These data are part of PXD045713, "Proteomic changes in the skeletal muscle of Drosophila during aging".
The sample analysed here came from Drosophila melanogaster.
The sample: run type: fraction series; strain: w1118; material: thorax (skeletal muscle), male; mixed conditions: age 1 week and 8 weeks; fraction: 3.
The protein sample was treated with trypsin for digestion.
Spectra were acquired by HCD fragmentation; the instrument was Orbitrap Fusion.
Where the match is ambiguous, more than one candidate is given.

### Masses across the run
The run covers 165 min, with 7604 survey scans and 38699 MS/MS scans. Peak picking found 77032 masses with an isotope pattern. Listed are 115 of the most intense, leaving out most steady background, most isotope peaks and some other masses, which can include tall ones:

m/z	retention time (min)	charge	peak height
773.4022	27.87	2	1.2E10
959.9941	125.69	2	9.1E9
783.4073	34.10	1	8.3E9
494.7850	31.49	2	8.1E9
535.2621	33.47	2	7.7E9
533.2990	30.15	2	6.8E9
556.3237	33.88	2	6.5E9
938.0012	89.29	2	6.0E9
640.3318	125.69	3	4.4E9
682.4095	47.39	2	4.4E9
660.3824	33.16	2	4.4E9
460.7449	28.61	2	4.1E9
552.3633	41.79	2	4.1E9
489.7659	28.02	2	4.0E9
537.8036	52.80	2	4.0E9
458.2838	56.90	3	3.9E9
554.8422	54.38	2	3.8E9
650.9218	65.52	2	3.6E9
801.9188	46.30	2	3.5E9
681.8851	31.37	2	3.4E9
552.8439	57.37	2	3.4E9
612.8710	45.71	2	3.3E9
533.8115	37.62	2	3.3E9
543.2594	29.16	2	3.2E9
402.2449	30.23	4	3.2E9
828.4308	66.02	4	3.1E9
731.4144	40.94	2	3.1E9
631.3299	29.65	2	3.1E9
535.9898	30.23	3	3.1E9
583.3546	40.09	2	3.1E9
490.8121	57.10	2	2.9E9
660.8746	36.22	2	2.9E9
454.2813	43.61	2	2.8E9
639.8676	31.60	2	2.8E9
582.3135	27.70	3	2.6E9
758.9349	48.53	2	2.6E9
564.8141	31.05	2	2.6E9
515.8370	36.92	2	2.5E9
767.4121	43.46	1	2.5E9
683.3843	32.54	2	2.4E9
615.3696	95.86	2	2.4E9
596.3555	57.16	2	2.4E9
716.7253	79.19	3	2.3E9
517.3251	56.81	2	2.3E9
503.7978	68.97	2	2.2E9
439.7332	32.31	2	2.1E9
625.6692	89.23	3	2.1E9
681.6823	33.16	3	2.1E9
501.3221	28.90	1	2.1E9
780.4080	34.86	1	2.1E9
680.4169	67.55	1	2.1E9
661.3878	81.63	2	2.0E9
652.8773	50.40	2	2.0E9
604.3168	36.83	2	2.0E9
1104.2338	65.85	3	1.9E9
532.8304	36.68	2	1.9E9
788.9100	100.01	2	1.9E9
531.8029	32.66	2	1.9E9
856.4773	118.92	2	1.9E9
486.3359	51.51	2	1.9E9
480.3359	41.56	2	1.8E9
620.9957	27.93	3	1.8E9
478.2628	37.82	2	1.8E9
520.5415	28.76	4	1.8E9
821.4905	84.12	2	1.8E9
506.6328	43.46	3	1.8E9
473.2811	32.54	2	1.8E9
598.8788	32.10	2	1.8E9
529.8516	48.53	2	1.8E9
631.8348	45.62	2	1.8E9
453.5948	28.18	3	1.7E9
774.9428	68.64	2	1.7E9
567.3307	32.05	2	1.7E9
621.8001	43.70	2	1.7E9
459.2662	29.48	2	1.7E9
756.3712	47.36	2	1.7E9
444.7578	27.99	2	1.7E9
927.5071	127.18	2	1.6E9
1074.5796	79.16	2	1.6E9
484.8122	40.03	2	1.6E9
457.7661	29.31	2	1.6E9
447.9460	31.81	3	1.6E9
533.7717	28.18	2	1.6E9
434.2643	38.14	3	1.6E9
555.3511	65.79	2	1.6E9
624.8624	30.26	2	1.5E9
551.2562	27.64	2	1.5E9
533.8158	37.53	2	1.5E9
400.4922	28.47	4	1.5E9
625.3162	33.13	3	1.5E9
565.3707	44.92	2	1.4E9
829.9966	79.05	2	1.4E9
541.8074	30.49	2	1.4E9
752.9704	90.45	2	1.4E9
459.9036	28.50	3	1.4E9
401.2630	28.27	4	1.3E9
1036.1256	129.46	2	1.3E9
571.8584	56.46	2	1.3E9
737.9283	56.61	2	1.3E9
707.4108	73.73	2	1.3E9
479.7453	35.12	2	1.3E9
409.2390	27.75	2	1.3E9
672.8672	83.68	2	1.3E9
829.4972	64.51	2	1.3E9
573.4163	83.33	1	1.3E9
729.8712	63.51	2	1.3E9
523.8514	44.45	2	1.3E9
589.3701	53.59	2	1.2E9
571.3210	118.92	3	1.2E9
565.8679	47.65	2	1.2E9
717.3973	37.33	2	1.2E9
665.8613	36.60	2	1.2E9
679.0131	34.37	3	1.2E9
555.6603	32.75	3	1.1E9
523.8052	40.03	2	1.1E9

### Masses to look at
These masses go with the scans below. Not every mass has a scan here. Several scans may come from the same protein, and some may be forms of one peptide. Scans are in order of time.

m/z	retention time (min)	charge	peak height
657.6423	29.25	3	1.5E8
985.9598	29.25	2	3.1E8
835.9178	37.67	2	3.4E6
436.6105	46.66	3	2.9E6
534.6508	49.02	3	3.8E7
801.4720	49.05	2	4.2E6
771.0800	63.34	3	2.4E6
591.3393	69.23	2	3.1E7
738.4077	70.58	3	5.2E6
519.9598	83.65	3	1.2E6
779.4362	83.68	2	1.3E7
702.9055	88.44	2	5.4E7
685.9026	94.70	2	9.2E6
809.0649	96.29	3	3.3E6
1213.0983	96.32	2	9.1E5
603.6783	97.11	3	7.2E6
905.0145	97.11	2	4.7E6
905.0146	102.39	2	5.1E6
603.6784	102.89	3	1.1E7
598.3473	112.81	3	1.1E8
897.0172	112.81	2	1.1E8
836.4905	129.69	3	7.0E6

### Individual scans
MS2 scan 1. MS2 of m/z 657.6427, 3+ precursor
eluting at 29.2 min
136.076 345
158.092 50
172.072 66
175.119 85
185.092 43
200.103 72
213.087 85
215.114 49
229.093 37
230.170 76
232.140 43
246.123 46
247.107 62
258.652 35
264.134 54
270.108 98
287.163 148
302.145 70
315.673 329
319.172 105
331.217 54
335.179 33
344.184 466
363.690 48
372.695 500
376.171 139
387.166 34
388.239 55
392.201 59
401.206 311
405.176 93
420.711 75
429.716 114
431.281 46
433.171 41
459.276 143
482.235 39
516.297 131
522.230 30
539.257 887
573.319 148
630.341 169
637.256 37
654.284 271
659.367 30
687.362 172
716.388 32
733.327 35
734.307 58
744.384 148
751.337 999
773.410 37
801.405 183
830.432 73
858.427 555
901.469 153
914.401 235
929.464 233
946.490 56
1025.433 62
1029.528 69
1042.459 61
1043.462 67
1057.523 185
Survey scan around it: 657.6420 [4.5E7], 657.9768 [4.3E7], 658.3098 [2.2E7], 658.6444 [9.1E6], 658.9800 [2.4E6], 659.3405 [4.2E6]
Annotation: y_1 at 175.119; y_2 at 232.140; y_3 at 319.172; y_4 at 482.235; y_5 at 539.257; y_6 at 654.284; y_7 at 751.337; y_7++ at 376.171; y_8 at 914.401; y_9 at 1042.459; b_1 at 331.217; b_2 at 388.239; b_3 at 459.276; b_4 at 516.297; b_5 at 573.319; b_6 at 630.341; b_7 at 687.362; b_8 at 744.384; b_9 at 801.405; b_10 at 858.427; b_11 at 929.464; b_12 at 1057.523; y_1-NH3 at 158.092; y_2-NH3 at 215.114; y_3-NH3 at 302.145; y_5-NH3 at 522.230; y_6-NH3 at 637.256; y_7-H2O at 733.327; y_7-NH3 at 734.307; y_9-NH3 at 1025.433; a_3 at 431.281; a_7 at 659.367; a_8 at 716.388; a_9 at 773.410; a_10 at 830.432; a_11 at 901.469; a_12 at 1029.528; int. GGG at 172.072; int. PD-CO at 185.092; int. AQ at 200.103; int. PD at 213.087; int. GGGG at 229.093; int. PDG at 270.108; int. YPDG at 433.171; immonium Y at 136.076; whole tag at 230.170; y_9 iso1 at 1043.462
Best candidate: [TMT6plex]-TGAGGGGGGGAQYPDGYSGR
Posterior probability: 99%

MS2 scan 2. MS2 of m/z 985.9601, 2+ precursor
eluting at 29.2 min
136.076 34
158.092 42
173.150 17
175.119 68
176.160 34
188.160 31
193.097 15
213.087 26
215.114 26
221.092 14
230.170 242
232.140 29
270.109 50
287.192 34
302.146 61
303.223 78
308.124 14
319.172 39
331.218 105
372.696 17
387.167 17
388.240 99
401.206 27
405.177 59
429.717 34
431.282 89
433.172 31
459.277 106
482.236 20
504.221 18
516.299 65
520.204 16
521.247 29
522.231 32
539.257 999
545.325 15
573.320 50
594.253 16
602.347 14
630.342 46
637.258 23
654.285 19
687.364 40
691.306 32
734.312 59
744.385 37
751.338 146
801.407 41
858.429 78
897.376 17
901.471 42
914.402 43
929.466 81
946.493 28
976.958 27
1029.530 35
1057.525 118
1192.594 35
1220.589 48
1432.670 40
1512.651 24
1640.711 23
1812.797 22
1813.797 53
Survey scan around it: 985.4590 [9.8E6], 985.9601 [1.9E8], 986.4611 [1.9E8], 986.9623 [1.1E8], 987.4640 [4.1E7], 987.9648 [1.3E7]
The same neutral mass as scan 1, at another charge and at about the same time. The peaks in common include that scan's y_1, y_2, y_3, y_4, y_5, y_6, y_7 and y_8.
Annotation: y_1 at 175.119; y_2 at 232.140; y_3 at 319.172; y_4 at 482.236; y_5 at 539.257; y_6 at 654.285; y_7 at 751.338; y_8 at 914.402; y_17 at 1512.651; y_19 at 1640.711; b_1 at 331.218; b_2 at 388.240; b_3 at 459.277; b_4 at 516.299; b_5 at 573.320; b_6 at 630.342; b_7 at 687.364; b_8 at 744.385; b_9 at 801.407; b_10 at 858.429; b_11 at 929.466; b_12 at 1057.525; b_13 at 1220.589; b_15 at 1432.670; y_1-NH3 at 158.092; y_2-NH3 at 215.114; y_3-NH3 at 302.146; y_5-H2O at 521.247; y_5-NH3 at 522.231; y_6-NH3 at 637.258; y_7-NH3 at 734.312; y_8-NH3 at 897.376; a_1 at 303.223; a_3 at 431.282; a_5 at 545.325; a_6 at 602.347; a_11 at 901.471; a_12 at 1029.530; a_13 at 1192.594; precursor-H2O++ at 976.958; int. GY-CO at 193.097; int. PD at 213.087; int. GY at 221.092; int. PDG at 270.109; int. GYS at 308.124; int. YPDG at 433.172; int. PDGYS at 520.204; immonium Y at 136.076; whole tag at 230.170
Best candidate: [TMT6plex]-TGAGGGGGGGAQYPDGYSGR
Posterior probability: 99%

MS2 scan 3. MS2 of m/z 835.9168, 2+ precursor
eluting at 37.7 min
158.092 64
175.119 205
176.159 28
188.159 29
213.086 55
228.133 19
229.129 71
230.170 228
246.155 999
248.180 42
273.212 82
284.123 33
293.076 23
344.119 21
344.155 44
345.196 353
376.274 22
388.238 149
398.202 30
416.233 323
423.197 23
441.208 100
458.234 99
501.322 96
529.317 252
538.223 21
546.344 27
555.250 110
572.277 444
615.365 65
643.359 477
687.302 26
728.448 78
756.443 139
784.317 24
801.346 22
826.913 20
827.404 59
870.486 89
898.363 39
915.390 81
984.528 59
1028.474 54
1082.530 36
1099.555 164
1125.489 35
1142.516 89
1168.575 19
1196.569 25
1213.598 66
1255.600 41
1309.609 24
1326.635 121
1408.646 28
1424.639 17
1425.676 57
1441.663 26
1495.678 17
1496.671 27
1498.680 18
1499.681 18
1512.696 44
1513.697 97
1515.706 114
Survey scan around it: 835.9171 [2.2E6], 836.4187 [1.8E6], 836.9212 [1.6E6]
Annotation: y_1 at 175.119; y_2 at 246.155; y_4 at 458.234; y_5 at 572.277; y_6 at 687.302; y_6++ at 344.155; y_7 at 801.346; y_8 at 915.390; y_9 at 1028.474; y_10 at 1142.516; y_11 at 1255.600; y_12 at 1326.635; b_1 at 345.196; b_2 at 416.233; b_3 at 529.317; b_4 at 643.359; b_5 at 756.443; b_6 at 870.486; b_7 at 984.528; b_8 at 1099.555; b_9 at 1213.598; b_11 at 1425.676; y_1-NH3 at 158.092; y_2-NH3 at 229.129; y_4-NH3 at 441.208; y_5-NH3 at 555.250; y_7-NH3 at 784.317; y_8-NH3 at 898.363; y_10-NH3 at 1125.489; y_12-NH3 at 1309.609; b_8-NH3 at 1082.530; b_9-NH3 at 1196.569; b_11-NH3 at 1408.646; a_2 at 388.238; a_3 at 501.322; a_4 at 615.365; a_5 at 728.448; precursor-H2O++ at 826.913; precursor-NH3++ at 827.404; int. PD at 213.086; int. LN at 228.133; int. PDA at 284.123; int. NND at 344.119; whole tag at 230.170
Best candidate: [TMT6plex]-DALNINNDNPDAR
Posterior probability: 99%

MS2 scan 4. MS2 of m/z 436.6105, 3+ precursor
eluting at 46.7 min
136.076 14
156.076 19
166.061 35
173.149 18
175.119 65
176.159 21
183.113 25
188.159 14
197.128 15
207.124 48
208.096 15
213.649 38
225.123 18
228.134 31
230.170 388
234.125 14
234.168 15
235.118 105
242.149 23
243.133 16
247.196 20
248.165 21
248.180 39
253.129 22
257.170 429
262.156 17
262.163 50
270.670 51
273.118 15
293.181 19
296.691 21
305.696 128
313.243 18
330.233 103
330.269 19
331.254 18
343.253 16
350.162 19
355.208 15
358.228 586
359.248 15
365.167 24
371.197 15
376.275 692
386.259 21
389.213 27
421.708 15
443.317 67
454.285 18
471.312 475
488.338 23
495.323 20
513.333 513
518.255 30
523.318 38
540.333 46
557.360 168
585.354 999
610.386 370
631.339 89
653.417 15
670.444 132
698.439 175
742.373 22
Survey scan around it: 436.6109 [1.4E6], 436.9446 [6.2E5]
Annotation: y_1 at 376.275; y_2 at 513.333; y_2++ at 257.170; y_3 at 610.386; y_3++ at 305.696; b_1 at 358.228; b_2 at 471.312; b_3 at 585.354; b_4 at 698.439; y_1-NH3 at 359.248; y_2-H2O at 495.323; b_2-NH3 at 454.285; a_1 at 330.233; a_2 at 443.317; a_3 at 557.360; a_4 at 670.444; int. PH-CO at 207.124; int. LN at 228.134; int. PH at 235.118; whole tag at 230.170
Best candidate: [TMT6plex]-QLNLPHK[TMT6plex]
Posterior probability: 98%

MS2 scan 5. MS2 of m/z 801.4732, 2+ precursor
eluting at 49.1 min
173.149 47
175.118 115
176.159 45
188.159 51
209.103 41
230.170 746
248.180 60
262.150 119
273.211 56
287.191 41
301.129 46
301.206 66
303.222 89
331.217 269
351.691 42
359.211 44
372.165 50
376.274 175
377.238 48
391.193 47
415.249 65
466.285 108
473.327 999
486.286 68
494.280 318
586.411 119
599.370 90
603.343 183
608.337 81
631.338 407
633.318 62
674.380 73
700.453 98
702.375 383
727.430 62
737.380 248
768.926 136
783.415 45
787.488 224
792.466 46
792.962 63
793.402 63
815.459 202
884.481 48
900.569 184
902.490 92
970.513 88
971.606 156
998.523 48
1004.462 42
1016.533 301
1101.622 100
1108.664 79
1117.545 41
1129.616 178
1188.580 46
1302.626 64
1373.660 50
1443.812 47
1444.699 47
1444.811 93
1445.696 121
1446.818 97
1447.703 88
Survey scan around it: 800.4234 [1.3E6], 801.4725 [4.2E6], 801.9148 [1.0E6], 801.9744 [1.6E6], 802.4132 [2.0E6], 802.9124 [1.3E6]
Annotation: y_1 at 376.274; y_2 at 473.327; y_3 at 586.411; y_4 at 700.453; y_5 at 787.488; y_6 at 900.569; y_7 at 971.606; y_8 at 1108.664; b_1 at 331.217; b_2 at 494.280; b_3 at 631.338; b_4 at 702.375; b_5 at 815.459; b_6 at 902.490; b_7 at 1016.533; b_8 at 1129.616; b_6-H2O at 884.481; b_7-H2O at 998.523; a_1 at 303.222; a_2 at 466.285; a_3 at 603.343; a_4 at 674.380; a_8 at 1101.622; precursor-H2O++ at 792.466; precursor-NH3++ at 792.962; int. HA at 209.103; int. YH at 301.129; int. YHA at 372.165; whole tag at 230.170
Best candidate: [TMT6plex]-TYHALSNLPK[TMT6plex]
Posterior probability: 99%

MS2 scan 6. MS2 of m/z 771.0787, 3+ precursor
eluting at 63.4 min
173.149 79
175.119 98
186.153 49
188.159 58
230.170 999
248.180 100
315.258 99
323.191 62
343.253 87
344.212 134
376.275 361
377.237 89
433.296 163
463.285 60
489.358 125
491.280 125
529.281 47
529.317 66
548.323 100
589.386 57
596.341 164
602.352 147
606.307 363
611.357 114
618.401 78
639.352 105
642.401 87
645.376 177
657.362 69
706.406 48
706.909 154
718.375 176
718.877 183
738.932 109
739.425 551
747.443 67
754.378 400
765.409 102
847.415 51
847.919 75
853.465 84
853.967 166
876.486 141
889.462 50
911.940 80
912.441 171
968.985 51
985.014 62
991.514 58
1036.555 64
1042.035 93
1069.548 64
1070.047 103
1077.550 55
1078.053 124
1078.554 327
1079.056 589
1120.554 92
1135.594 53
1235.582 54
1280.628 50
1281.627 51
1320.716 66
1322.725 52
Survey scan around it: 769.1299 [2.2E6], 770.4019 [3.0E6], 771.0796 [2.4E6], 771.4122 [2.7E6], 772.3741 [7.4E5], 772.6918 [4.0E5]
Annotation: y_1 at 376.275; y_2 at 489.358; y_3 at 618.401; y_4 at 747.443; y_5 at 876.486; y_6 at 991.514; y_7 at 1120.554; y_8 at 1235.582; y_10++ at 853.465; b_1 at 344.212; b_2 at 491.280; b_3 at 606.307; b_6++ at 596.341; b_7 at 1320.716; b_8++ at 718.375; b_10++ at 847.415; b_11++ at 911.940; a_2 at 463.285; precursor-NH3+++ at 765.409; whole tag at 230.170; b_8++ iso1 at 718.877; b_10++ iso1 at 847.919; y_10++ iso1 at 853.967; b_11++ iso1 at 912.441
Best candidate: [TMT6plex]-NFDIK[TMT6plex]DEDEEEIK[TMT6plex]
Posterior probability: 99%

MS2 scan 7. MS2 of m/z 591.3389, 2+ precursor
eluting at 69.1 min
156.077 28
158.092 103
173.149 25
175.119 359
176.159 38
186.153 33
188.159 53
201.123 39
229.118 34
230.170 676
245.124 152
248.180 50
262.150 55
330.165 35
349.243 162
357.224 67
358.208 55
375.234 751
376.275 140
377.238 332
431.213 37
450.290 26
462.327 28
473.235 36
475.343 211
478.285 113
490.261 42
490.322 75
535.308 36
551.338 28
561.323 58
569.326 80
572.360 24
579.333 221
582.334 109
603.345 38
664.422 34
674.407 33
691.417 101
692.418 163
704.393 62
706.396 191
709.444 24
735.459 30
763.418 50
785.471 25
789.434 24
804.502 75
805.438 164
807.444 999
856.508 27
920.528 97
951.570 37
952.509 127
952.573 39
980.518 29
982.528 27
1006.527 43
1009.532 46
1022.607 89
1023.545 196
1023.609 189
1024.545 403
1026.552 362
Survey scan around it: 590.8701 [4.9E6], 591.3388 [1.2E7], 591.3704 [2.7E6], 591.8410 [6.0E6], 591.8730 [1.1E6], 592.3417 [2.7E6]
Annotation: y_1 at 175.119; y_2 at 262.150; y_3 at 375.234; y_4 at 490.261; y_5 at 603.345; y_6 at 704.393; y_7 at 805.438; b_1 at 377.238; b_2 at 478.285; b_3 at 579.333; b_4 at 692.418; b_5 at 807.444; b_6 at 920.528; y_1-NH3 at 158.092; y_2-NH3 at 245.124; y_3-H2O at 357.224; y_3-NH3 at 358.208; y_4-NH3 at 473.235; b_3-H2O at 561.323; b_4-H2O at 674.407; b_5-H2O at 789.434; a_1 at 349.243; a_2 at 450.290; a_3 at 551.338; a_4 at 664.422; precursor-H2O++ at 582.334; int. LS at 201.123; int. LD at 229.118; int. TLD at 330.165; int. TTLD at 431.213; whole tag at 230.170
Best candidate: [TMT6plex]-FTTLDLSR
Posterior probability: 99%

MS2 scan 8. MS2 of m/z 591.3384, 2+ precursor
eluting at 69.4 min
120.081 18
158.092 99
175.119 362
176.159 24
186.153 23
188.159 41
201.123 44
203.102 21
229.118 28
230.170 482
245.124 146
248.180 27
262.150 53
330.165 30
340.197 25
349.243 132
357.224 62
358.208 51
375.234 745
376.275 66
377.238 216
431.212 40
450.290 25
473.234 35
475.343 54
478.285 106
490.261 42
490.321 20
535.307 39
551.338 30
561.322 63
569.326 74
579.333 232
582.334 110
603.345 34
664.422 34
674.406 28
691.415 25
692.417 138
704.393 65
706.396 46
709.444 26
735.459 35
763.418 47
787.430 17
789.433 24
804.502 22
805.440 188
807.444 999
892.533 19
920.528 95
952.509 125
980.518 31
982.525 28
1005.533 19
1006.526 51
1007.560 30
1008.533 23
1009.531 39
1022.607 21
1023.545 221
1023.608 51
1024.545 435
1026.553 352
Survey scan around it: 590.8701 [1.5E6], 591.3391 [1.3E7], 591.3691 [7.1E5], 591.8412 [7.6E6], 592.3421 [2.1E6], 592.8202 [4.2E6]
The same precursor as scan 7 and at about the same time. Recurring here: scan 7's b_6, y_1, y_2, y_3, y_4, y_5, y_6 and y_7.
Annotation: y_1 at 175.119; y_2 at 262.150; y_3 at 375.234; y_4 at 490.261; y_5 at 603.345; y_6 at 704.393; y_7 at 805.440; b_1 at 377.238; b_2 at 478.285; b_3 at 579.333; b_4 at 692.417; b_5 at 807.444; b_6 at 920.528; b_7 at 1007.560; y_1-NH3 at 158.092; y_2-NH3 at 245.124; y_3-H2O at 357.224; y_3-NH3 at 358.208; y_4-NH3 at 473.234; y_7-H2O at 787.430; b_3-H2O at 561.322; b_4-H2O at 674.406; b_5-H2O at 789.433; a_1 at 349.243; a_2 at 450.290; a_3 at 551.338; a_4 at 664.422; a_6 at 892.533; precursor-H2O++ at 582.334; int. LS at 201.123; int. TT at 203.102; int. LD at 229.118; int. TLD at 330.165; int. TTLD at 431.212; immonium F at 120.081; whole tag at 230.170
Best candidate: [TMT6plex]-FTTLDLSR
Posterior probability: 99%

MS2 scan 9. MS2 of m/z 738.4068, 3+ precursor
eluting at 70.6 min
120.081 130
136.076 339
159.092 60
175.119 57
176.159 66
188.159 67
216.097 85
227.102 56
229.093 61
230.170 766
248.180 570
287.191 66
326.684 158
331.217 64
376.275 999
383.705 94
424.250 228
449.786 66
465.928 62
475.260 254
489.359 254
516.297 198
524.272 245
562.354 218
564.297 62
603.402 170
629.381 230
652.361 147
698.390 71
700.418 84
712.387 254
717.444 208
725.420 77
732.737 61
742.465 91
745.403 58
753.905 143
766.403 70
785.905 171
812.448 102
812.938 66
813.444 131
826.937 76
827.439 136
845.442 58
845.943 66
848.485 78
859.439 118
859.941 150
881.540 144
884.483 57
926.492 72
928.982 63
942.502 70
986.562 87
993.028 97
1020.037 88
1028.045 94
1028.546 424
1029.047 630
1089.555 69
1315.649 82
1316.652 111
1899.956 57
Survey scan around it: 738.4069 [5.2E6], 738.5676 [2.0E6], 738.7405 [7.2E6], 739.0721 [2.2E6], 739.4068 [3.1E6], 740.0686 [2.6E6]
Annotation: y_1 at 376.275; y_2 at 562.354; y_3 at 725.420; y_4 at 812.448; y_5 at 926.492; y_6 at 1089.555; y_8 at 1315.649; b_1 at 331.217; b_3 at 516.297; b_4 at 629.381; b_5 at 742.465; b_6++ at 449.786; b_6-NH3 at 881.540; precursor-NH3+++ at 732.737; immonium Y at 136.076; immonium W at 159.092; whole tag at 230.170; y_8 iso1 at 1316.652
Best candidate: [TMT6plex]-TGQLIRPEYNSYWK[TMT6plex]
Posterior probability: 99%

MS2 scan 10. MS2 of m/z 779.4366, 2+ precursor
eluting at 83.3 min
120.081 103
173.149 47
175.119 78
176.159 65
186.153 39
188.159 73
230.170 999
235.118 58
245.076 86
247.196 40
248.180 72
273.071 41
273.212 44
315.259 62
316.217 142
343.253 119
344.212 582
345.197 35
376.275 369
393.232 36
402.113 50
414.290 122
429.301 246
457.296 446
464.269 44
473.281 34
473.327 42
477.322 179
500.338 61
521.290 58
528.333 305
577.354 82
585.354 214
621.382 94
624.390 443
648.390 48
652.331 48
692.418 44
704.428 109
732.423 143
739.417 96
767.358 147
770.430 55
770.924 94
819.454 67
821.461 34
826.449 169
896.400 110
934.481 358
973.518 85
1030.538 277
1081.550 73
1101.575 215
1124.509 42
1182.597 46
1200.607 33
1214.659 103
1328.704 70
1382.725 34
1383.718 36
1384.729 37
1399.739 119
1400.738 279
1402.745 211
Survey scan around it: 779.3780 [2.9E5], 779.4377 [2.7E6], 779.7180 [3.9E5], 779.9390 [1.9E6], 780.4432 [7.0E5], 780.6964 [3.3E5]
Annotation: y_1 at 376.275; y_2 at 477.322; y_3 at 624.390; y_4 at 739.417; y_5 at 826.449; y_6 at 973.518; y_7 at 1030.538; y_8 at 1101.575; y_9 at 1214.659; b_1 at 344.212; b_2 at 457.296; b_3 at 528.333; b_4 at 585.354; b_5 at 732.423; b_6 at 819.454; b_7 at 934.481; b_8 at 1081.550; b_9 at 1182.597; a_1 at 316.217; a_2 at 429.301; a_3 at 500.338; a_5 at 704.428; precursor-H2O++ at 770.430; precursor-NH3++ at 770.924; immonium F at 120.081; whole tag at 230.170
Best candidate: [TMT6plex]-NLAGFSDFTK[TMT6plex]
Posterior probability: 99%

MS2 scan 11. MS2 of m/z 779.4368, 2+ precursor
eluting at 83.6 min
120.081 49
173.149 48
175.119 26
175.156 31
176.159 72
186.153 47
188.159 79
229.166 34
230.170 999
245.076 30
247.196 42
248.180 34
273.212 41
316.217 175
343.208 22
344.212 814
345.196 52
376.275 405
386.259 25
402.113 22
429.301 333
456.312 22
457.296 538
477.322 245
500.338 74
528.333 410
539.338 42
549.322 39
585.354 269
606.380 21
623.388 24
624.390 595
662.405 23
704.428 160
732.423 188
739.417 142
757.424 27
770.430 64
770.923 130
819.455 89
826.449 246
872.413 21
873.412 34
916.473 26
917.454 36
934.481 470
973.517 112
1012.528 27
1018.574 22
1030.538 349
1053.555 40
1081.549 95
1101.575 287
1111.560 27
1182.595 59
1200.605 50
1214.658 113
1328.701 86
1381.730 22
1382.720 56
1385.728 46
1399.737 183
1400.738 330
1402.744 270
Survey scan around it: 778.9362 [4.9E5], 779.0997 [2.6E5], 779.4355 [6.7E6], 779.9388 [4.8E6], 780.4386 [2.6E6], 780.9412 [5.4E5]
Same precursor as scan 10 and at about the same time. The peaks in common include that scan's y_2, y_3, y_4, y_5, y_6, y_7, y_8 and y_9.
Annotation: y_1 at 376.275; y_2 at 477.322; y_3 at 624.390; y_4 at 739.417; y_5 at 826.449; y_6 at 973.517; y_7 at 1030.538; y_8 at 1101.575; y_9 at 1214.658; b_1 at 344.212; b_2 at 457.296; b_3 at 528.333; b_4 at 585.354; b_5 at 732.423; b_6 at 819.455; b_7 at 934.481; b_8 at 1081.549; b_9 at 1182.595; y_3-H2O at 606.380; y_7-H2O at 1012.528; b_7-H2O at 916.473; b_7-NH3 at 917.454; a_1 at 316.217; a_2 at 429.301; a_3 at 500.338; a_5 at 704.428; a_8 at 1053.555; precursor-H2O++ at 770.430; precursor-NH3++ at 770.923; immonium F at 120.081; whole tag at 230.170
Best candidate: [TMT6plex]-NLAGFSDFTK[TMT6plex]
Posterior probability: 99%

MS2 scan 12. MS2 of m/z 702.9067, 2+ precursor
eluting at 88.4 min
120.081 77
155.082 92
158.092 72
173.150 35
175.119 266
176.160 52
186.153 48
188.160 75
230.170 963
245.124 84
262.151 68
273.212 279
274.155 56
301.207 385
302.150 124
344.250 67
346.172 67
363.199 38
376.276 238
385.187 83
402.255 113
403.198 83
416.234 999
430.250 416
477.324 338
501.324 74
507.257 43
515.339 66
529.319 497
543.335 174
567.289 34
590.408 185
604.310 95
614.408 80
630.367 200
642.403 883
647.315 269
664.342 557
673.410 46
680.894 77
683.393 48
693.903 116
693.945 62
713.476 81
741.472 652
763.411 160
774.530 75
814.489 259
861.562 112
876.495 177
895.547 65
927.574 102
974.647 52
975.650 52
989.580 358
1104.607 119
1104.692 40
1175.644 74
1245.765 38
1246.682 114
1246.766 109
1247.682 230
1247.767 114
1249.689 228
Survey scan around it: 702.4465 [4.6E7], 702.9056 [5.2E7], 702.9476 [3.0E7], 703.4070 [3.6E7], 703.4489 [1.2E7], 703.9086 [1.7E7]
Annotation: y_1 at 175.119; y_2 at 262.151; y_3 at 363.199; y_5 at 567.289; y_6 at 664.342; y_7 at 763.411; y_8 at 876.495; y_9 at 989.580; y_10 at 1104.607; b_1 at 301.207; b_2 at 416.234; b_3 at 529.319; b_4 at 642.403; b_5 at 741.472; b_7 at 895.547; y_1-NH3 at 158.092; y_2-NH3 at 245.124; y_3-NH3 at 346.172; y_6-NH3 at 647.315; a_1 at 273.212; a_3 at 501.324; a_4 at 614.408; a_5 at 713.476; precursor-H2O++ at 693.903; int. PG at 155.082; int. PGF at 302.150; int. PGFT at 403.198; immonium F at 120.081; whole tag at 230.170
Best candidate: [TMT6plex]-ADILVPGFTSR
Posterior probability: 99%

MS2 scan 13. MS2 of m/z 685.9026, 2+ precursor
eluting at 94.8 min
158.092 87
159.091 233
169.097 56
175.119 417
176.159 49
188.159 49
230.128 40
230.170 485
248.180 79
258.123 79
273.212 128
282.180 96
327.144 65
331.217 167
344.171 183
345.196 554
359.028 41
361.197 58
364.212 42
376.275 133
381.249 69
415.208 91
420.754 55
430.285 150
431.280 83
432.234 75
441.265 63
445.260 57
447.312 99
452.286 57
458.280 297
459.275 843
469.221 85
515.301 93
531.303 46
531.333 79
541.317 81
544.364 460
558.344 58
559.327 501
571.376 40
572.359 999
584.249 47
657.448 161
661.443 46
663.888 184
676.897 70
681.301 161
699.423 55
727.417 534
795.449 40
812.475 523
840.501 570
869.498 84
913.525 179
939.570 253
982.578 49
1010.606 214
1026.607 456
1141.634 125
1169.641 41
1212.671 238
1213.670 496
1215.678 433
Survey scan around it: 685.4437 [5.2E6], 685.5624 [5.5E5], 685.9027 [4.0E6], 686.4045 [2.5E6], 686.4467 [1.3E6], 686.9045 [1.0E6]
Annotation: y_1 at 175.119; y_2 at 361.197; y_3 at 432.234; y_4 at 531.303; y_7 at 812.475; y_8 at 913.525; y_9 at 1026.607; b_1 at 345.196; b_2 at 458.280; b_3 at 559.327; b_5 at 727.417; b_6 at 840.501; b_7 at 939.570; b_8 at 1010.606; y_1-NH3 at 158.092; y_2-NH3 at 344.171; y_3-NH3 at 415.208; y_7-NH3 at 795.449; b_3-H2O at 541.317; a_2 at 430.285; a_3 at 531.333; a_5 at 699.423; precursor-H2O++ at 676.897; int. PA at 169.097; int. AW-CO at 230.128; int. AW at 258.123; int. PAL at 282.180; int. PALV at 381.249; int. PALVA at 452.286; immonium W at 159.091; whole tag at 230.170
Best candidate: [TMT6plex]-DLTPALVAWR
Posterior probability: 99%

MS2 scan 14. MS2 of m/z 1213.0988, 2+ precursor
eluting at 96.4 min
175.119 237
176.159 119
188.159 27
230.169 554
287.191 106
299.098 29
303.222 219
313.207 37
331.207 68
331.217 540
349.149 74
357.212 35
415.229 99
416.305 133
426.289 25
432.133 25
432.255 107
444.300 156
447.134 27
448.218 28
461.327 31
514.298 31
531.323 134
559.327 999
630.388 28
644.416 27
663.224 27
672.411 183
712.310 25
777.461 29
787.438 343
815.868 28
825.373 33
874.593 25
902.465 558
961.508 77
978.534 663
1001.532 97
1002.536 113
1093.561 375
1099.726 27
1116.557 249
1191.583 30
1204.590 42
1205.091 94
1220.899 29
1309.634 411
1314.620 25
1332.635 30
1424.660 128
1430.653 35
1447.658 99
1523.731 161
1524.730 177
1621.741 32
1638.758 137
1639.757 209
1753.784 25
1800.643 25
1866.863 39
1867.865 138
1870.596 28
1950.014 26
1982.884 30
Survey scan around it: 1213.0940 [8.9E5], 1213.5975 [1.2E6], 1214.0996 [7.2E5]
Annotation: y_1 at 175.119; y_3 at 331.207; y_4 at 432.255; y_5 at 531.323; y_6 at 630.388; y_7 at 777.461; y_9 at 978.534; y_10 at 1093.561; y_12 at 1309.634; y_13 at 1424.660; y_14 at 1523.731; y_15 at 1638.758; y_16 at 1753.784; y_17 at 1866.863; b_1 at 331.217; b_2 at 444.300; b_3 at 559.327; b_4 at 672.411; b_5 at 787.438; b_6 at 902.465; b_7 at 1001.532; b_8 at 1116.557; b_10 at 1332.635; b_11 at 1447.658; y_4-NH3 at 415.229; y_5-NH3 at 514.298; y_9-NH3 at 961.508; y_15-NH3 at 1621.741; b_2-H2O at 426.289; b_10-H2O at 1314.620; a_1 at 303.222; a_2 at 416.305; a_4 at 644.416; precursor-NH3++ at 1204.590; int. NSF at 349.149; int. VVTG at 357.212; int. DDNS at 432.133; int. DTDD at 447.134; int. NSFV at 448.218; whole tag at 230.169; b_7 iso1 at 1002.536; precursor-NH3++ iso1 at 1205.091; y_14 iso1 at 1524.730; y_15 iso1 at 1639.757
Best candidate: [TMT6plex]-TIDLDDVDTDDNSFVVTGVR
Posterior probability: 99%

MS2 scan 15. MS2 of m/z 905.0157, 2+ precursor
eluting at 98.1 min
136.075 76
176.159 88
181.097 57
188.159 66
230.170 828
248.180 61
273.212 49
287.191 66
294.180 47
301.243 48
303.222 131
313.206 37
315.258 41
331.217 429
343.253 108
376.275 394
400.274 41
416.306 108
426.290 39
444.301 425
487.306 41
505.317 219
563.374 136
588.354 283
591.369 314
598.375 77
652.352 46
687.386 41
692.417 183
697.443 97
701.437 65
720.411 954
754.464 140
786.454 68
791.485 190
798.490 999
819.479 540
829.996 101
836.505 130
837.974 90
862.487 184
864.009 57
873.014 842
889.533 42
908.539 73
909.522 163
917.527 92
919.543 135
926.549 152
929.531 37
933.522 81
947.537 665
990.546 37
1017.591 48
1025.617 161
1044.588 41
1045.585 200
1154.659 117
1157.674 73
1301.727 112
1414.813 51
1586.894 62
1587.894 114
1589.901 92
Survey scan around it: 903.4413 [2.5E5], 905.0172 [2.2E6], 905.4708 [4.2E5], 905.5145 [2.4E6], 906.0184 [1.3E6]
Annotation: y_1 at 376.275; y_2 at 505.317; y_3 at 652.352; y_5 at 862.487; y_6 at 990.546; b_1 at 331.217; b_2 at 444.301; b_3 at 591.369; b_4 at 720.411; b_5 at 819.479; b_6 at 947.537; b_7 at 1044.588; b_8 at 1157.674; y_2-H2O at 487.306; y_3-CH4SO at 588.354; y_4-CH4SO at 701.437; y_5-CH4SO at 798.490; y_6-CH4SO at 926.549; y_7-CH4SO at 1025.617; y_8-CH4SO at 1154.659; y_9-CH4SO at 1301.727; y_10-CH4SO at 1414.813; b_2-H2O at 426.290; b_6-H2O at 929.531; a_1 at 303.222; a_2 at 416.306; a_3 at 563.374; a_4 at 692.417; a_5 at 791.485; a_6 at 919.543; precursor-CH4SO++ at 873.014; whole tag at 230.170
Best candidate: [TMT6plex]-TLFEVQPLM[Oxidation]EK[TMT6plex]
Posterior probability: 99%

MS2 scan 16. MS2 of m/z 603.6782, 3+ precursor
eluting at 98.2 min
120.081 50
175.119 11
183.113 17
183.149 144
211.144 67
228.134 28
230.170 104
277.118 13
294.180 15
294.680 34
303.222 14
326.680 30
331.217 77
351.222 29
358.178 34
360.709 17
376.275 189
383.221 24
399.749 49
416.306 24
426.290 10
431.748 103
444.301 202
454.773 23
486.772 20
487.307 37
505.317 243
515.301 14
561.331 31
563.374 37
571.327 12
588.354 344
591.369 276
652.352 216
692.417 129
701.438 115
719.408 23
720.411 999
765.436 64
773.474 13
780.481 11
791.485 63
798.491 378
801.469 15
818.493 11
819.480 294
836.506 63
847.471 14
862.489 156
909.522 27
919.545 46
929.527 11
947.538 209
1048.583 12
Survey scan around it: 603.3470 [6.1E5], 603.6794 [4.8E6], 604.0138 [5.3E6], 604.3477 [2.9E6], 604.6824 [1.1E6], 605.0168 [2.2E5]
Same neutral mass as scan 15, in a different charge state and at about the same time. Shared peaks include scan 15's b_3, b_4, b_5, b_6, y_1, y_2, y_3 and y_5.
Annotation: y_1 at 376.275; y_2 at 505.317; y_3 at 652.352; y_3++ at 326.680; y_4 at 765.436; y_4++ at 383.221; y_5 at 862.489; y_5++ at 431.748; b_1 at 331.217; b_2 at 444.301; b_3 at 591.369; b_4 at 720.411; b_5 at 819.480; b_6 at 947.538; y_2-H2O at 487.307; y_3-CH4SO at 588.354; y_3-CH4SO++ at 294.680; y_4-CH4SO at 701.438; y_4-CH4SO++ at 351.222; y_5-CH4SO at 798.491; y_5-CH4SO++ at 399.749; y_6-H2O++ at 486.772; b_2-H2O at 426.290; b_5-H2O at 801.469; b_6-H2O at 929.527; a_1 at 303.222; a_2 at 416.306; a_3 at 563.374; a_4 at 692.417; a_5 at 791.485; a_6 at 919.545; int. PL-CO at 183.149; int. PL at 211.144; int. VQ at 228.134; int. FE at 277.118; int. PLM[Oxidation] at 358.178; immonium F at 120.081; whole tag at 230.170
Best candidate: [TMT6plex]-TLFEVQPLM[Oxidation]EK[TMT6plex]
Posterior probability: 99%

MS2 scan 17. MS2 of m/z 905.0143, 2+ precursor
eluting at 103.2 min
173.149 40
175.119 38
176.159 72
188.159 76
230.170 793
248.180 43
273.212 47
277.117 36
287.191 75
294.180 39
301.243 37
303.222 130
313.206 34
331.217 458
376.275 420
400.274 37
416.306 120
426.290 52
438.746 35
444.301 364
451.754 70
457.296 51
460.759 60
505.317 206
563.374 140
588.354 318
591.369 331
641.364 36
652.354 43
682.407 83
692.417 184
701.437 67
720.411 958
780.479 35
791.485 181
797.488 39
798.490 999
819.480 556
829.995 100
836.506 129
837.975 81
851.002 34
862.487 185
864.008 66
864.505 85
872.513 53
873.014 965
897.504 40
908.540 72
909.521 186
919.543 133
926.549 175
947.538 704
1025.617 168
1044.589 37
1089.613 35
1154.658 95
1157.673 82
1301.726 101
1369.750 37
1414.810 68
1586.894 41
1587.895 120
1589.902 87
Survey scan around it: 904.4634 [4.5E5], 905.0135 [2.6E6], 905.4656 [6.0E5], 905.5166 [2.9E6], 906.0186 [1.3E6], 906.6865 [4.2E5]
The same neutral mass as scan 16, at another charge, but 5 min later. The peaks in common include scan 16's b_3, b_4, b_5, b_6, y_1, y_2, y_3 and y_5.
Annotation: y_1 at 376.275; y_2 at 505.317; y_3 at 652.354; y_5 at 862.487; y_7 at 1089.613; b_1 at 331.217; b_2 at 444.301; b_3 at 591.369; b_4 at 720.411; b_5 at 819.480; b_6 at 947.538; b_7 at 1044.589; b_8 at 1157.673; y_3-CH4SO at 588.354; y_4-CH4SO at 701.437; y_5-CH4SO at 798.490; y_6-CH4SO at 926.549; y_7-CH4SO at 1025.617; y_8-CH4SO at 1154.658; y_9-CH4SO at 1301.726; y_10-CH4SO at 1414.810; b_2-H2O at 426.290; b_10-CH4SO at 1369.750; a_1 at 303.222; a_2 at 416.306; a_3 at 563.374; a_4 at 692.417; a_5 at 791.485; a_6 at 919.543; precursor-CH4SO++ at 873.014; int. FE at 277.117; whole tag at 230.170
Best candidate: [TMT6plex]-TLFEVQPLM[Oxidation]EK[TMT6plex]
Posterior probability: 99%

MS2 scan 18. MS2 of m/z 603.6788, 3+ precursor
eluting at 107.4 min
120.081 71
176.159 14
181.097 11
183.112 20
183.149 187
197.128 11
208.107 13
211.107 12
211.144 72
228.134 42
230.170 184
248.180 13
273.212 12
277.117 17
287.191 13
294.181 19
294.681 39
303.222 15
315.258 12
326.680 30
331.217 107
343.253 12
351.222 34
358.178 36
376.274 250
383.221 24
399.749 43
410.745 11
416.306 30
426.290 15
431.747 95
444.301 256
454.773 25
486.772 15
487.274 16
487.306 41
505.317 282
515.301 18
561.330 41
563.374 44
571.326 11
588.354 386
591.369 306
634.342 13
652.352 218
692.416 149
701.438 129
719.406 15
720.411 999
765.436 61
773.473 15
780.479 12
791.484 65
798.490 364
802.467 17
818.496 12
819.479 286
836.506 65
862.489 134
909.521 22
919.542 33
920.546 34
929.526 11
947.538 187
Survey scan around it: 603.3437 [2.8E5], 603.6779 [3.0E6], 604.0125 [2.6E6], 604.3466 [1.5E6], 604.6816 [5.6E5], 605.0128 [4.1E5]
The same neutral mass as scan 17, at another charge, but 4 min later. Shared peaks include scan 17's b_3, b_4, b_5, b_6, y_1, y_2, y_3 and y_5.
Annotation: y_1 at 376.274; y_2 at 505.317; y_3 at 652.352; y_3++ at 326.680; y_4 at 765.436; y_4++ at 383.221; y_5 at 862.489; y_5++ at 431.747; b_1 at 331.217; b_2 at 444.301; b_3 at 591.369; b_4 at 720.411; b_5 at 819.479; b_6 at 947.538; y_2-H2O at 487.306; y_3-CH4SO at 588.354; y_3-H2O at 634.342; y_3-CH4SO++ at 294.681; y_4-CH4SO at 701.438; y_4-CH4SO++ at 351.222; y_5-CH4SO at 798.490; y_5-CH4SO++ at 399.749; y_6-H2O++ at 486.772; b_2-H2O at 426.290; b_6-H2O at 929.526; a_1 at 303.222; a_2 at 416.306; a_3 at 563.374; a_4 at 692.416; a_5 at 791.484; a_6 at 919.542; int. PL-CO at 183.149; int. PL at 211.144; int. VQ at 228.134; int. FE at 277.117; int. PLM[Oxidation] at 358.178; immonium F at 120.081; whole tag at 230.170; y_6-H2O++ iso1 at 487.274; a_6 iso1 at 920.546
Best candidate: [TMT6plex]-TLFEVQPLM[Oxidation]EK[TMT6plex]
Posterior probability: 99%

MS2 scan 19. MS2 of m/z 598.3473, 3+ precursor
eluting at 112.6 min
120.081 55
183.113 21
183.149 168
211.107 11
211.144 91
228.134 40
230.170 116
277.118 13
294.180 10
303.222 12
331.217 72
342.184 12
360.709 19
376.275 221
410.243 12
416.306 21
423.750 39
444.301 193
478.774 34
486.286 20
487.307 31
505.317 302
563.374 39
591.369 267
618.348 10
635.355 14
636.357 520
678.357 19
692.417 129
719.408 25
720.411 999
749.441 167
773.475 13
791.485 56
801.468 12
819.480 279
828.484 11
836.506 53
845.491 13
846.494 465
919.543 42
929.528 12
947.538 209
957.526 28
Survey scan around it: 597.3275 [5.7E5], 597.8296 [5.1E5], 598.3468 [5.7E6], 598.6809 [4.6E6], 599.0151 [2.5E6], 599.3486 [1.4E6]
Compared with scan 16, this peptide measures about 15.99 Da lighter. The peaks in common include scan 16's b_1, b_2, b_3, b_4, b_5, b_6, y_1 and y_2. Shifted by that mass, divided by the ion's charge: that scan's y_3 to 636.357, y_4 to 749.441, y_5 to 846.494, y_5++ to 423.750.
Annotation: y_1 at 376.275; y_2 at 505.317; y_3 at 636.357; y_4 at 749.441; y_5 at 846.494; y_5++ at 423.750; b_1 at 331.217; b_2 at 444.301; b_3 at 591.369; b_4 at 720.411; b_5 at 819.480; b_6 at 947.538; y_2-H2O at 487.307; y_3-H2O at 618.348; y_5-H2O at 828.484; y_6-NH3 at 957.526; y_6-H2O++ at 478.774; b_5-H2O at 801.468; b_6-H2O at 929.528; a_1 at 303.222; a_2 at 416.306; a_3 at 563.374; a_4 at 692.417; a_5 at 791.485; a_6 at 919.543; int. PL-CO at 183.149; int. PL at 211.144; int. VQ at 228.134; int. FE at 277.118; int. PLM at 342.184; immonium F at 120.081; whole tag at 230.170
Best candidate: [TMT6plex]-TLFEVQPLMEK[TMT6plex]
Posterior probability: 99%

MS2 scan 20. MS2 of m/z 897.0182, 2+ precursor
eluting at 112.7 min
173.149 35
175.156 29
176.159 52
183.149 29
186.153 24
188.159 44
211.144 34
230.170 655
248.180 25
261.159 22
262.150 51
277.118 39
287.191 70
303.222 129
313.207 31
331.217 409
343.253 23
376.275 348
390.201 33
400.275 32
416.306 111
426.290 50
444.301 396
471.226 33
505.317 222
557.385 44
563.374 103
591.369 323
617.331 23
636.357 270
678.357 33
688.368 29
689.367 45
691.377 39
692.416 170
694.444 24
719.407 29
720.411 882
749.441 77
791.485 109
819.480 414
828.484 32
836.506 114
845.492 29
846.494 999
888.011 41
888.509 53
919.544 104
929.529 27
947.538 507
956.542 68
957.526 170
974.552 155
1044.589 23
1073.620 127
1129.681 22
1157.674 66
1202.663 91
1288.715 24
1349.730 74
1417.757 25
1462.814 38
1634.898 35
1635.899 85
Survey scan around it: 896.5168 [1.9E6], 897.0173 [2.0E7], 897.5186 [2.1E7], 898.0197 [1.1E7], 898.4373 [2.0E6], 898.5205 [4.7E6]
The same neutral mass as scan 19, at another charge and at about the same time. Shared peaks include scan 19's b_4, b_5, b_6, y_1, y_2, y_3, y_4 and y_5.
Annotation: y_1 at 376.275; y_2 at 505.317; y_3 at 636.357; y_4 at 749.441; y_5 at 846.494; y_6 at 974.552; y_7 at 1073.620; y_8 at 1202.663; y_9 at 1349.730; y_10 at 1462.814; b_1 at 331.217; b_2 at 444.301; b_3 at 591.369; b_4 at 720.411; b_5 at 819.480; b_6 at 947.538; b_7 at 1044.589; b_8 at 1157.674; b_9 at 1288.715; b_10 at 1417.757; y_5-H2O at 828.484; y_6-H2O at 956.542; y_6-NH3 at 957.526; b_2-H2O at 426.290; b_6-H2O at 929.529; a_1 at 303.222; a_2 at 416.306; a_3 at 563.374; a_4 at 692.416; a_5 at 791.485; a_6 at 919.544; a_8 at 1129.681; precursor-H2O++ at 888.011; precursor-NH3++ at 888.509; int. PL-CO at 183.149; int. PL at 211.144; int. LF at 261.159; int. FE at 277.118; int. LFE at 390.201; int. PLME at 471.226; whole tag at 230.170
Best candidate: [TMT6plex]-TLFEVQPLMEK[TMT6plex]
Posterior probability: 99%

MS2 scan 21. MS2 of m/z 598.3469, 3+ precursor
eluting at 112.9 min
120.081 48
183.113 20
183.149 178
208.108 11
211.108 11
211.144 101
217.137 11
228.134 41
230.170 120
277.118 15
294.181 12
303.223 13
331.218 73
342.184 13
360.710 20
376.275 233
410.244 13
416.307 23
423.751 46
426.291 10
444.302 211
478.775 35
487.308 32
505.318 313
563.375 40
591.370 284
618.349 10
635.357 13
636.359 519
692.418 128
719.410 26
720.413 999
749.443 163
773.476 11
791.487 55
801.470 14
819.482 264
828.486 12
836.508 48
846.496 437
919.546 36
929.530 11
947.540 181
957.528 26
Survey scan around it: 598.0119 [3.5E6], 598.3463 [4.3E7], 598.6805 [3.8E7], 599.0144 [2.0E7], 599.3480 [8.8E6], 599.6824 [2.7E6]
Same precursor as scan 19 and at about the same time. The peaks in common include that scan's b_5, b_6, y_1, y_2, y_3, y_4, y_5 and y_5++.
Annotation: y_1 at 376.275; y_2 at 505.318; y_3 at 636.359; y_4 at 749.443; y_5 at 846.496; y_5++ at 423.751; b_1 at 331.218; b_2 at 444.302; b_3 at 591.370; b_4 at 720.413; b_5 at 819.482; b_6 at 947.540; y_2-H2O at 487.308; y_3-H2O at 618.349; y_5-H2O at 828.486; y_6-NH3 at 957.528; y_6-H2O++ at 478.775; b_2-H2O at 426.291; b_5-H2O at 801.470; b_6-H2O at 929.530; a_1 at 303.223; a_2 at 416.307; a_3 at 563.375; a_4 at 692.418; a_5 at 791.487; a_6 at 919.546; int. PL-CO at 183.149; int. PL at 211.144; int. VQ at 228.134; int. FE at 277.118; int. PLM at 342.184; immonium F at 120.081; whole tag at 230.170
Best candidate: [TMT6plex]-TLFEVQPLMEK[TMT6plex]
Posterior probability: 99%

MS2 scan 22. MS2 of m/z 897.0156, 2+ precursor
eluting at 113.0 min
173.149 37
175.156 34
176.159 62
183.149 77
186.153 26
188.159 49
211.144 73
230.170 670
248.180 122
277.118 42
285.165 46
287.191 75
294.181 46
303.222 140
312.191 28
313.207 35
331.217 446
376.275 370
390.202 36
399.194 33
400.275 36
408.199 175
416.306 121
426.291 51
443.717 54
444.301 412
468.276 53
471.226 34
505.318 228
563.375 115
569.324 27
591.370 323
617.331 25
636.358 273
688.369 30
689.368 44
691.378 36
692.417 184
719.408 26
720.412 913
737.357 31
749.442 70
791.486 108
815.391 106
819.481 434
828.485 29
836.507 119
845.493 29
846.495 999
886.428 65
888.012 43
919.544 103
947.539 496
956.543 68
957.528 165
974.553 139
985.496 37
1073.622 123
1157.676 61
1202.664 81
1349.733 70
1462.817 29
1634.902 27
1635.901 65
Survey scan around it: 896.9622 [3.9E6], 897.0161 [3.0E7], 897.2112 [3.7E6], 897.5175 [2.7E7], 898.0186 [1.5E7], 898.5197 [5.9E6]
The same neutral mass as scan 21, at another charge and at about the same time. The peaks in common include that scan's b_4, b_5, b_6, y_1, y_2, y_3, y_4 and y_5.
Annotation: y_1 at 376.275; y_2 at 505.318; y_3 at 636.358; y_4 at 749.442; y_5 at 846.495; y_6 at 974.553; y_7 at 1073.622; y_8 at 1202.664; y_9 at 1349.733; y_10 at 1462.817; b_1 at 331.217; b_2 at 444.301; b_3 at 591.370; b_4 at 720.412; b_5 at 819.481; b_6 at 947.539; b_8 at 1157.676; y_5-H2O at 828.485; y_6-H2O at 956.543; y_6-NH3 at 957.528; b_2-H2O at 426.291; a_1 at 303.222; a_2 at 416.306; a_3 at 563.375; a_4 at 692.417; a_5 at 791.486; a_6 at 919.544; precursor-H2O++ at 888.012; int. PL-CO at 183.149; int. PL at 211.144; int. FE at 277.118; int. LFE at 390.202; int. PLME at 471.226; whole tag at 230.170
Best candidate: [TMT6plex]-TLFEVQPLMEK[TMT6plex]
Posterior probability: 99%

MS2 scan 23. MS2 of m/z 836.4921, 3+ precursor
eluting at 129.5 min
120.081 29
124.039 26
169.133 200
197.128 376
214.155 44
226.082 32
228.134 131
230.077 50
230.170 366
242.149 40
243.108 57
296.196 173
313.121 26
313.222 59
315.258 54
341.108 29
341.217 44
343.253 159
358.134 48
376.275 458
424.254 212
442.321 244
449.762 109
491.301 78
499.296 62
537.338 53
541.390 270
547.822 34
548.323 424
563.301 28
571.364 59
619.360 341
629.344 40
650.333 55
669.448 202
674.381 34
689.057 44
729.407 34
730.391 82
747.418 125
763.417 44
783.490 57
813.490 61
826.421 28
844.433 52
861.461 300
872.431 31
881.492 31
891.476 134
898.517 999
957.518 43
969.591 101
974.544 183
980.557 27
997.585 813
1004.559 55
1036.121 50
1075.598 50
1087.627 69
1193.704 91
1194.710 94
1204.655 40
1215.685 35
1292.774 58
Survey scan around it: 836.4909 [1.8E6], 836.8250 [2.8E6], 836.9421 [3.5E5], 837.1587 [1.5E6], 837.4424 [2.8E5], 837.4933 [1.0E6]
Annotation: y_1 at 376.275; y_2 at 491.301; y_3 at 548.323; y_4 at 619.360; y_5 at 747.418; y_6 at 861.461; y_7 at 974.544; y_8 at 1087.627; y_9 at 1215.685; b_1 at 343.253; b_2 at 442.321; b_3 at 541.390; b_4 at 669.448; b_5 at 783.490; b_6 at 898.517; b_7 at 997.585; b_9 at 1193.704; b_10 at 1292.774; y_5-H2O at 729.407; y_5-NH3 at 730.391; y_6-NH3 at 844.433; y_7-NH3 at 957.518; b_6-NH3 at 881.492; b_7-NH3 at 980.557; a_1 at 315.258; a_7 at 969.591; int. VP-CO at 169.133; int. VP at 197.128; int. QL-CO at 214.155; int. VQ at 228.134; int. ND at 230.077; int. QL at 242.149; int. QN at 243.108; int. VPV at 296.196; int. VQL at 341.217; int. QND at 358.134; int. PVVQ at 424.254; int. PVVQL at 537.338; whole tag at 230.170; b_9 iso1 at 1194.710
Best candidate: [TMT6plex]-LVVQNDVPVVQLLNQAGDK[TMT6plex]
Posterior probability: 99%

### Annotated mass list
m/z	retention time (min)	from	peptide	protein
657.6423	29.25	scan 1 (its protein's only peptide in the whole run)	[TMT6plex]-TGAGGGGGGGAQYPDGYSGR	BomBc1 (rests on one peptide)
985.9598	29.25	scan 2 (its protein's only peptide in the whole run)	[TMT6plex]-TGAGGGGGGGAQYPDGYSGR	BomBc1 (rests on one peptide)
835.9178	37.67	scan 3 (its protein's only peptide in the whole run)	[TMT6plex]-DALNINNDNPDAR	Ctr9 (rests on one peptide)
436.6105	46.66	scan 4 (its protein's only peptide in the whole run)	[TMT6plex]-QLNLPHK[TMT6plex]	mtDNA-helicase (rests on one peptide)
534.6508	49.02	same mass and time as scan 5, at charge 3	[TMT6plex]-TYHALSNLPK[TMT6plex]	Rpn6
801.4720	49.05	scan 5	[TMT6plex]-TYHALSNLPK[TMT6plex]	Rpn6
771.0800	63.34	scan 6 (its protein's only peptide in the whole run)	[TMT6plex]-NFDIK[TMT6plex]DEDEEEIK[TMT6plex]	Mdr50 (rests on one peptide)
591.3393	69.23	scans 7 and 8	[TMT6plex]-FTTLDLSR	FAD-dependent oxidoreductase domain-containing protein 1 (A8WHM4)
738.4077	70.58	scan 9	[TMT6plex]-TGQLIRPEYNSYWK[TMT6plex]	orion
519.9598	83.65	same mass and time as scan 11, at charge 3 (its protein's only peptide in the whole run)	[TMT6plex]-NLAGFSDFTK[TMT6plex]	fipi (rests on one peptide)
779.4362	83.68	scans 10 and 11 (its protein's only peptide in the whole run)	[TMT6plex]-NLAGFSDFTK[TMT6plex]	fipi (rests on one peptide)
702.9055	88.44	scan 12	[TMT6plex]-ADILVPGFTSR	stnB
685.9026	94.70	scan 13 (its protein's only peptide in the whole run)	[TMT6plex]-DLTPALVAWR	AIMP2 (rests on one peptide)
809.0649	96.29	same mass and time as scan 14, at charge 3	[TMT6plex]-TIDLDDVDTDDNSFVVTGVR	orion
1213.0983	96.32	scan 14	[TMT6plex]-TIDLDDVDTDDNSFVVTGVR	orion
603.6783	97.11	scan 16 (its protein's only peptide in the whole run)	[TMT6plex]-TLFEVQPLM[Oxidation]EK[TMT6plex]	regucalcin-RD (rests on one peptide)
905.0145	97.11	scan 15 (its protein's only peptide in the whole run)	[TMT6plex]-TLFEVQPLM[Oxidation]EK[TMT6plex]	regucalcin-RD (rests on one peptide)
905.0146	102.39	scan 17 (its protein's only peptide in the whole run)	[TMT6plex]-TLFEVQPLM[Oxidation]EK[TMT6plex]	regucalcin-RD (rests on one peptide)
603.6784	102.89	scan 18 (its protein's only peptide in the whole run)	[TMT6plex]-TLFEVQPLM[Oxidation]EK[TMT6plex]	regucalcin-RD (rests on one peptide)
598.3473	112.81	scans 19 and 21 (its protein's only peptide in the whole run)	[TMT6plex]-TLFEVQPLMEK[TMT6plex]	regucalcin-RD (rests on one peptide)
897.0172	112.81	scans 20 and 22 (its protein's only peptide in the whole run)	[TMT6plex]-TLFEVQPLMEK[TMT6plex]	regucalcin-RD (rests on one peptide)
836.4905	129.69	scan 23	[TMT6plex]-LVVQNDVPVVQLLNQAGDK[TMT6plex]	stnB

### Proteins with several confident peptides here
- Scans 9 and 14: 2 peptides of LD24308p (orion, Q9W3M4). These scans cover residues 502-521 and 542-555 of its 664 residues.
- Scans 12 and 23: 2 peptides of Protein stoned-B (stnB, Q24212). These scans cover residues 754-772 and 1043-1053 of its 1262 residues.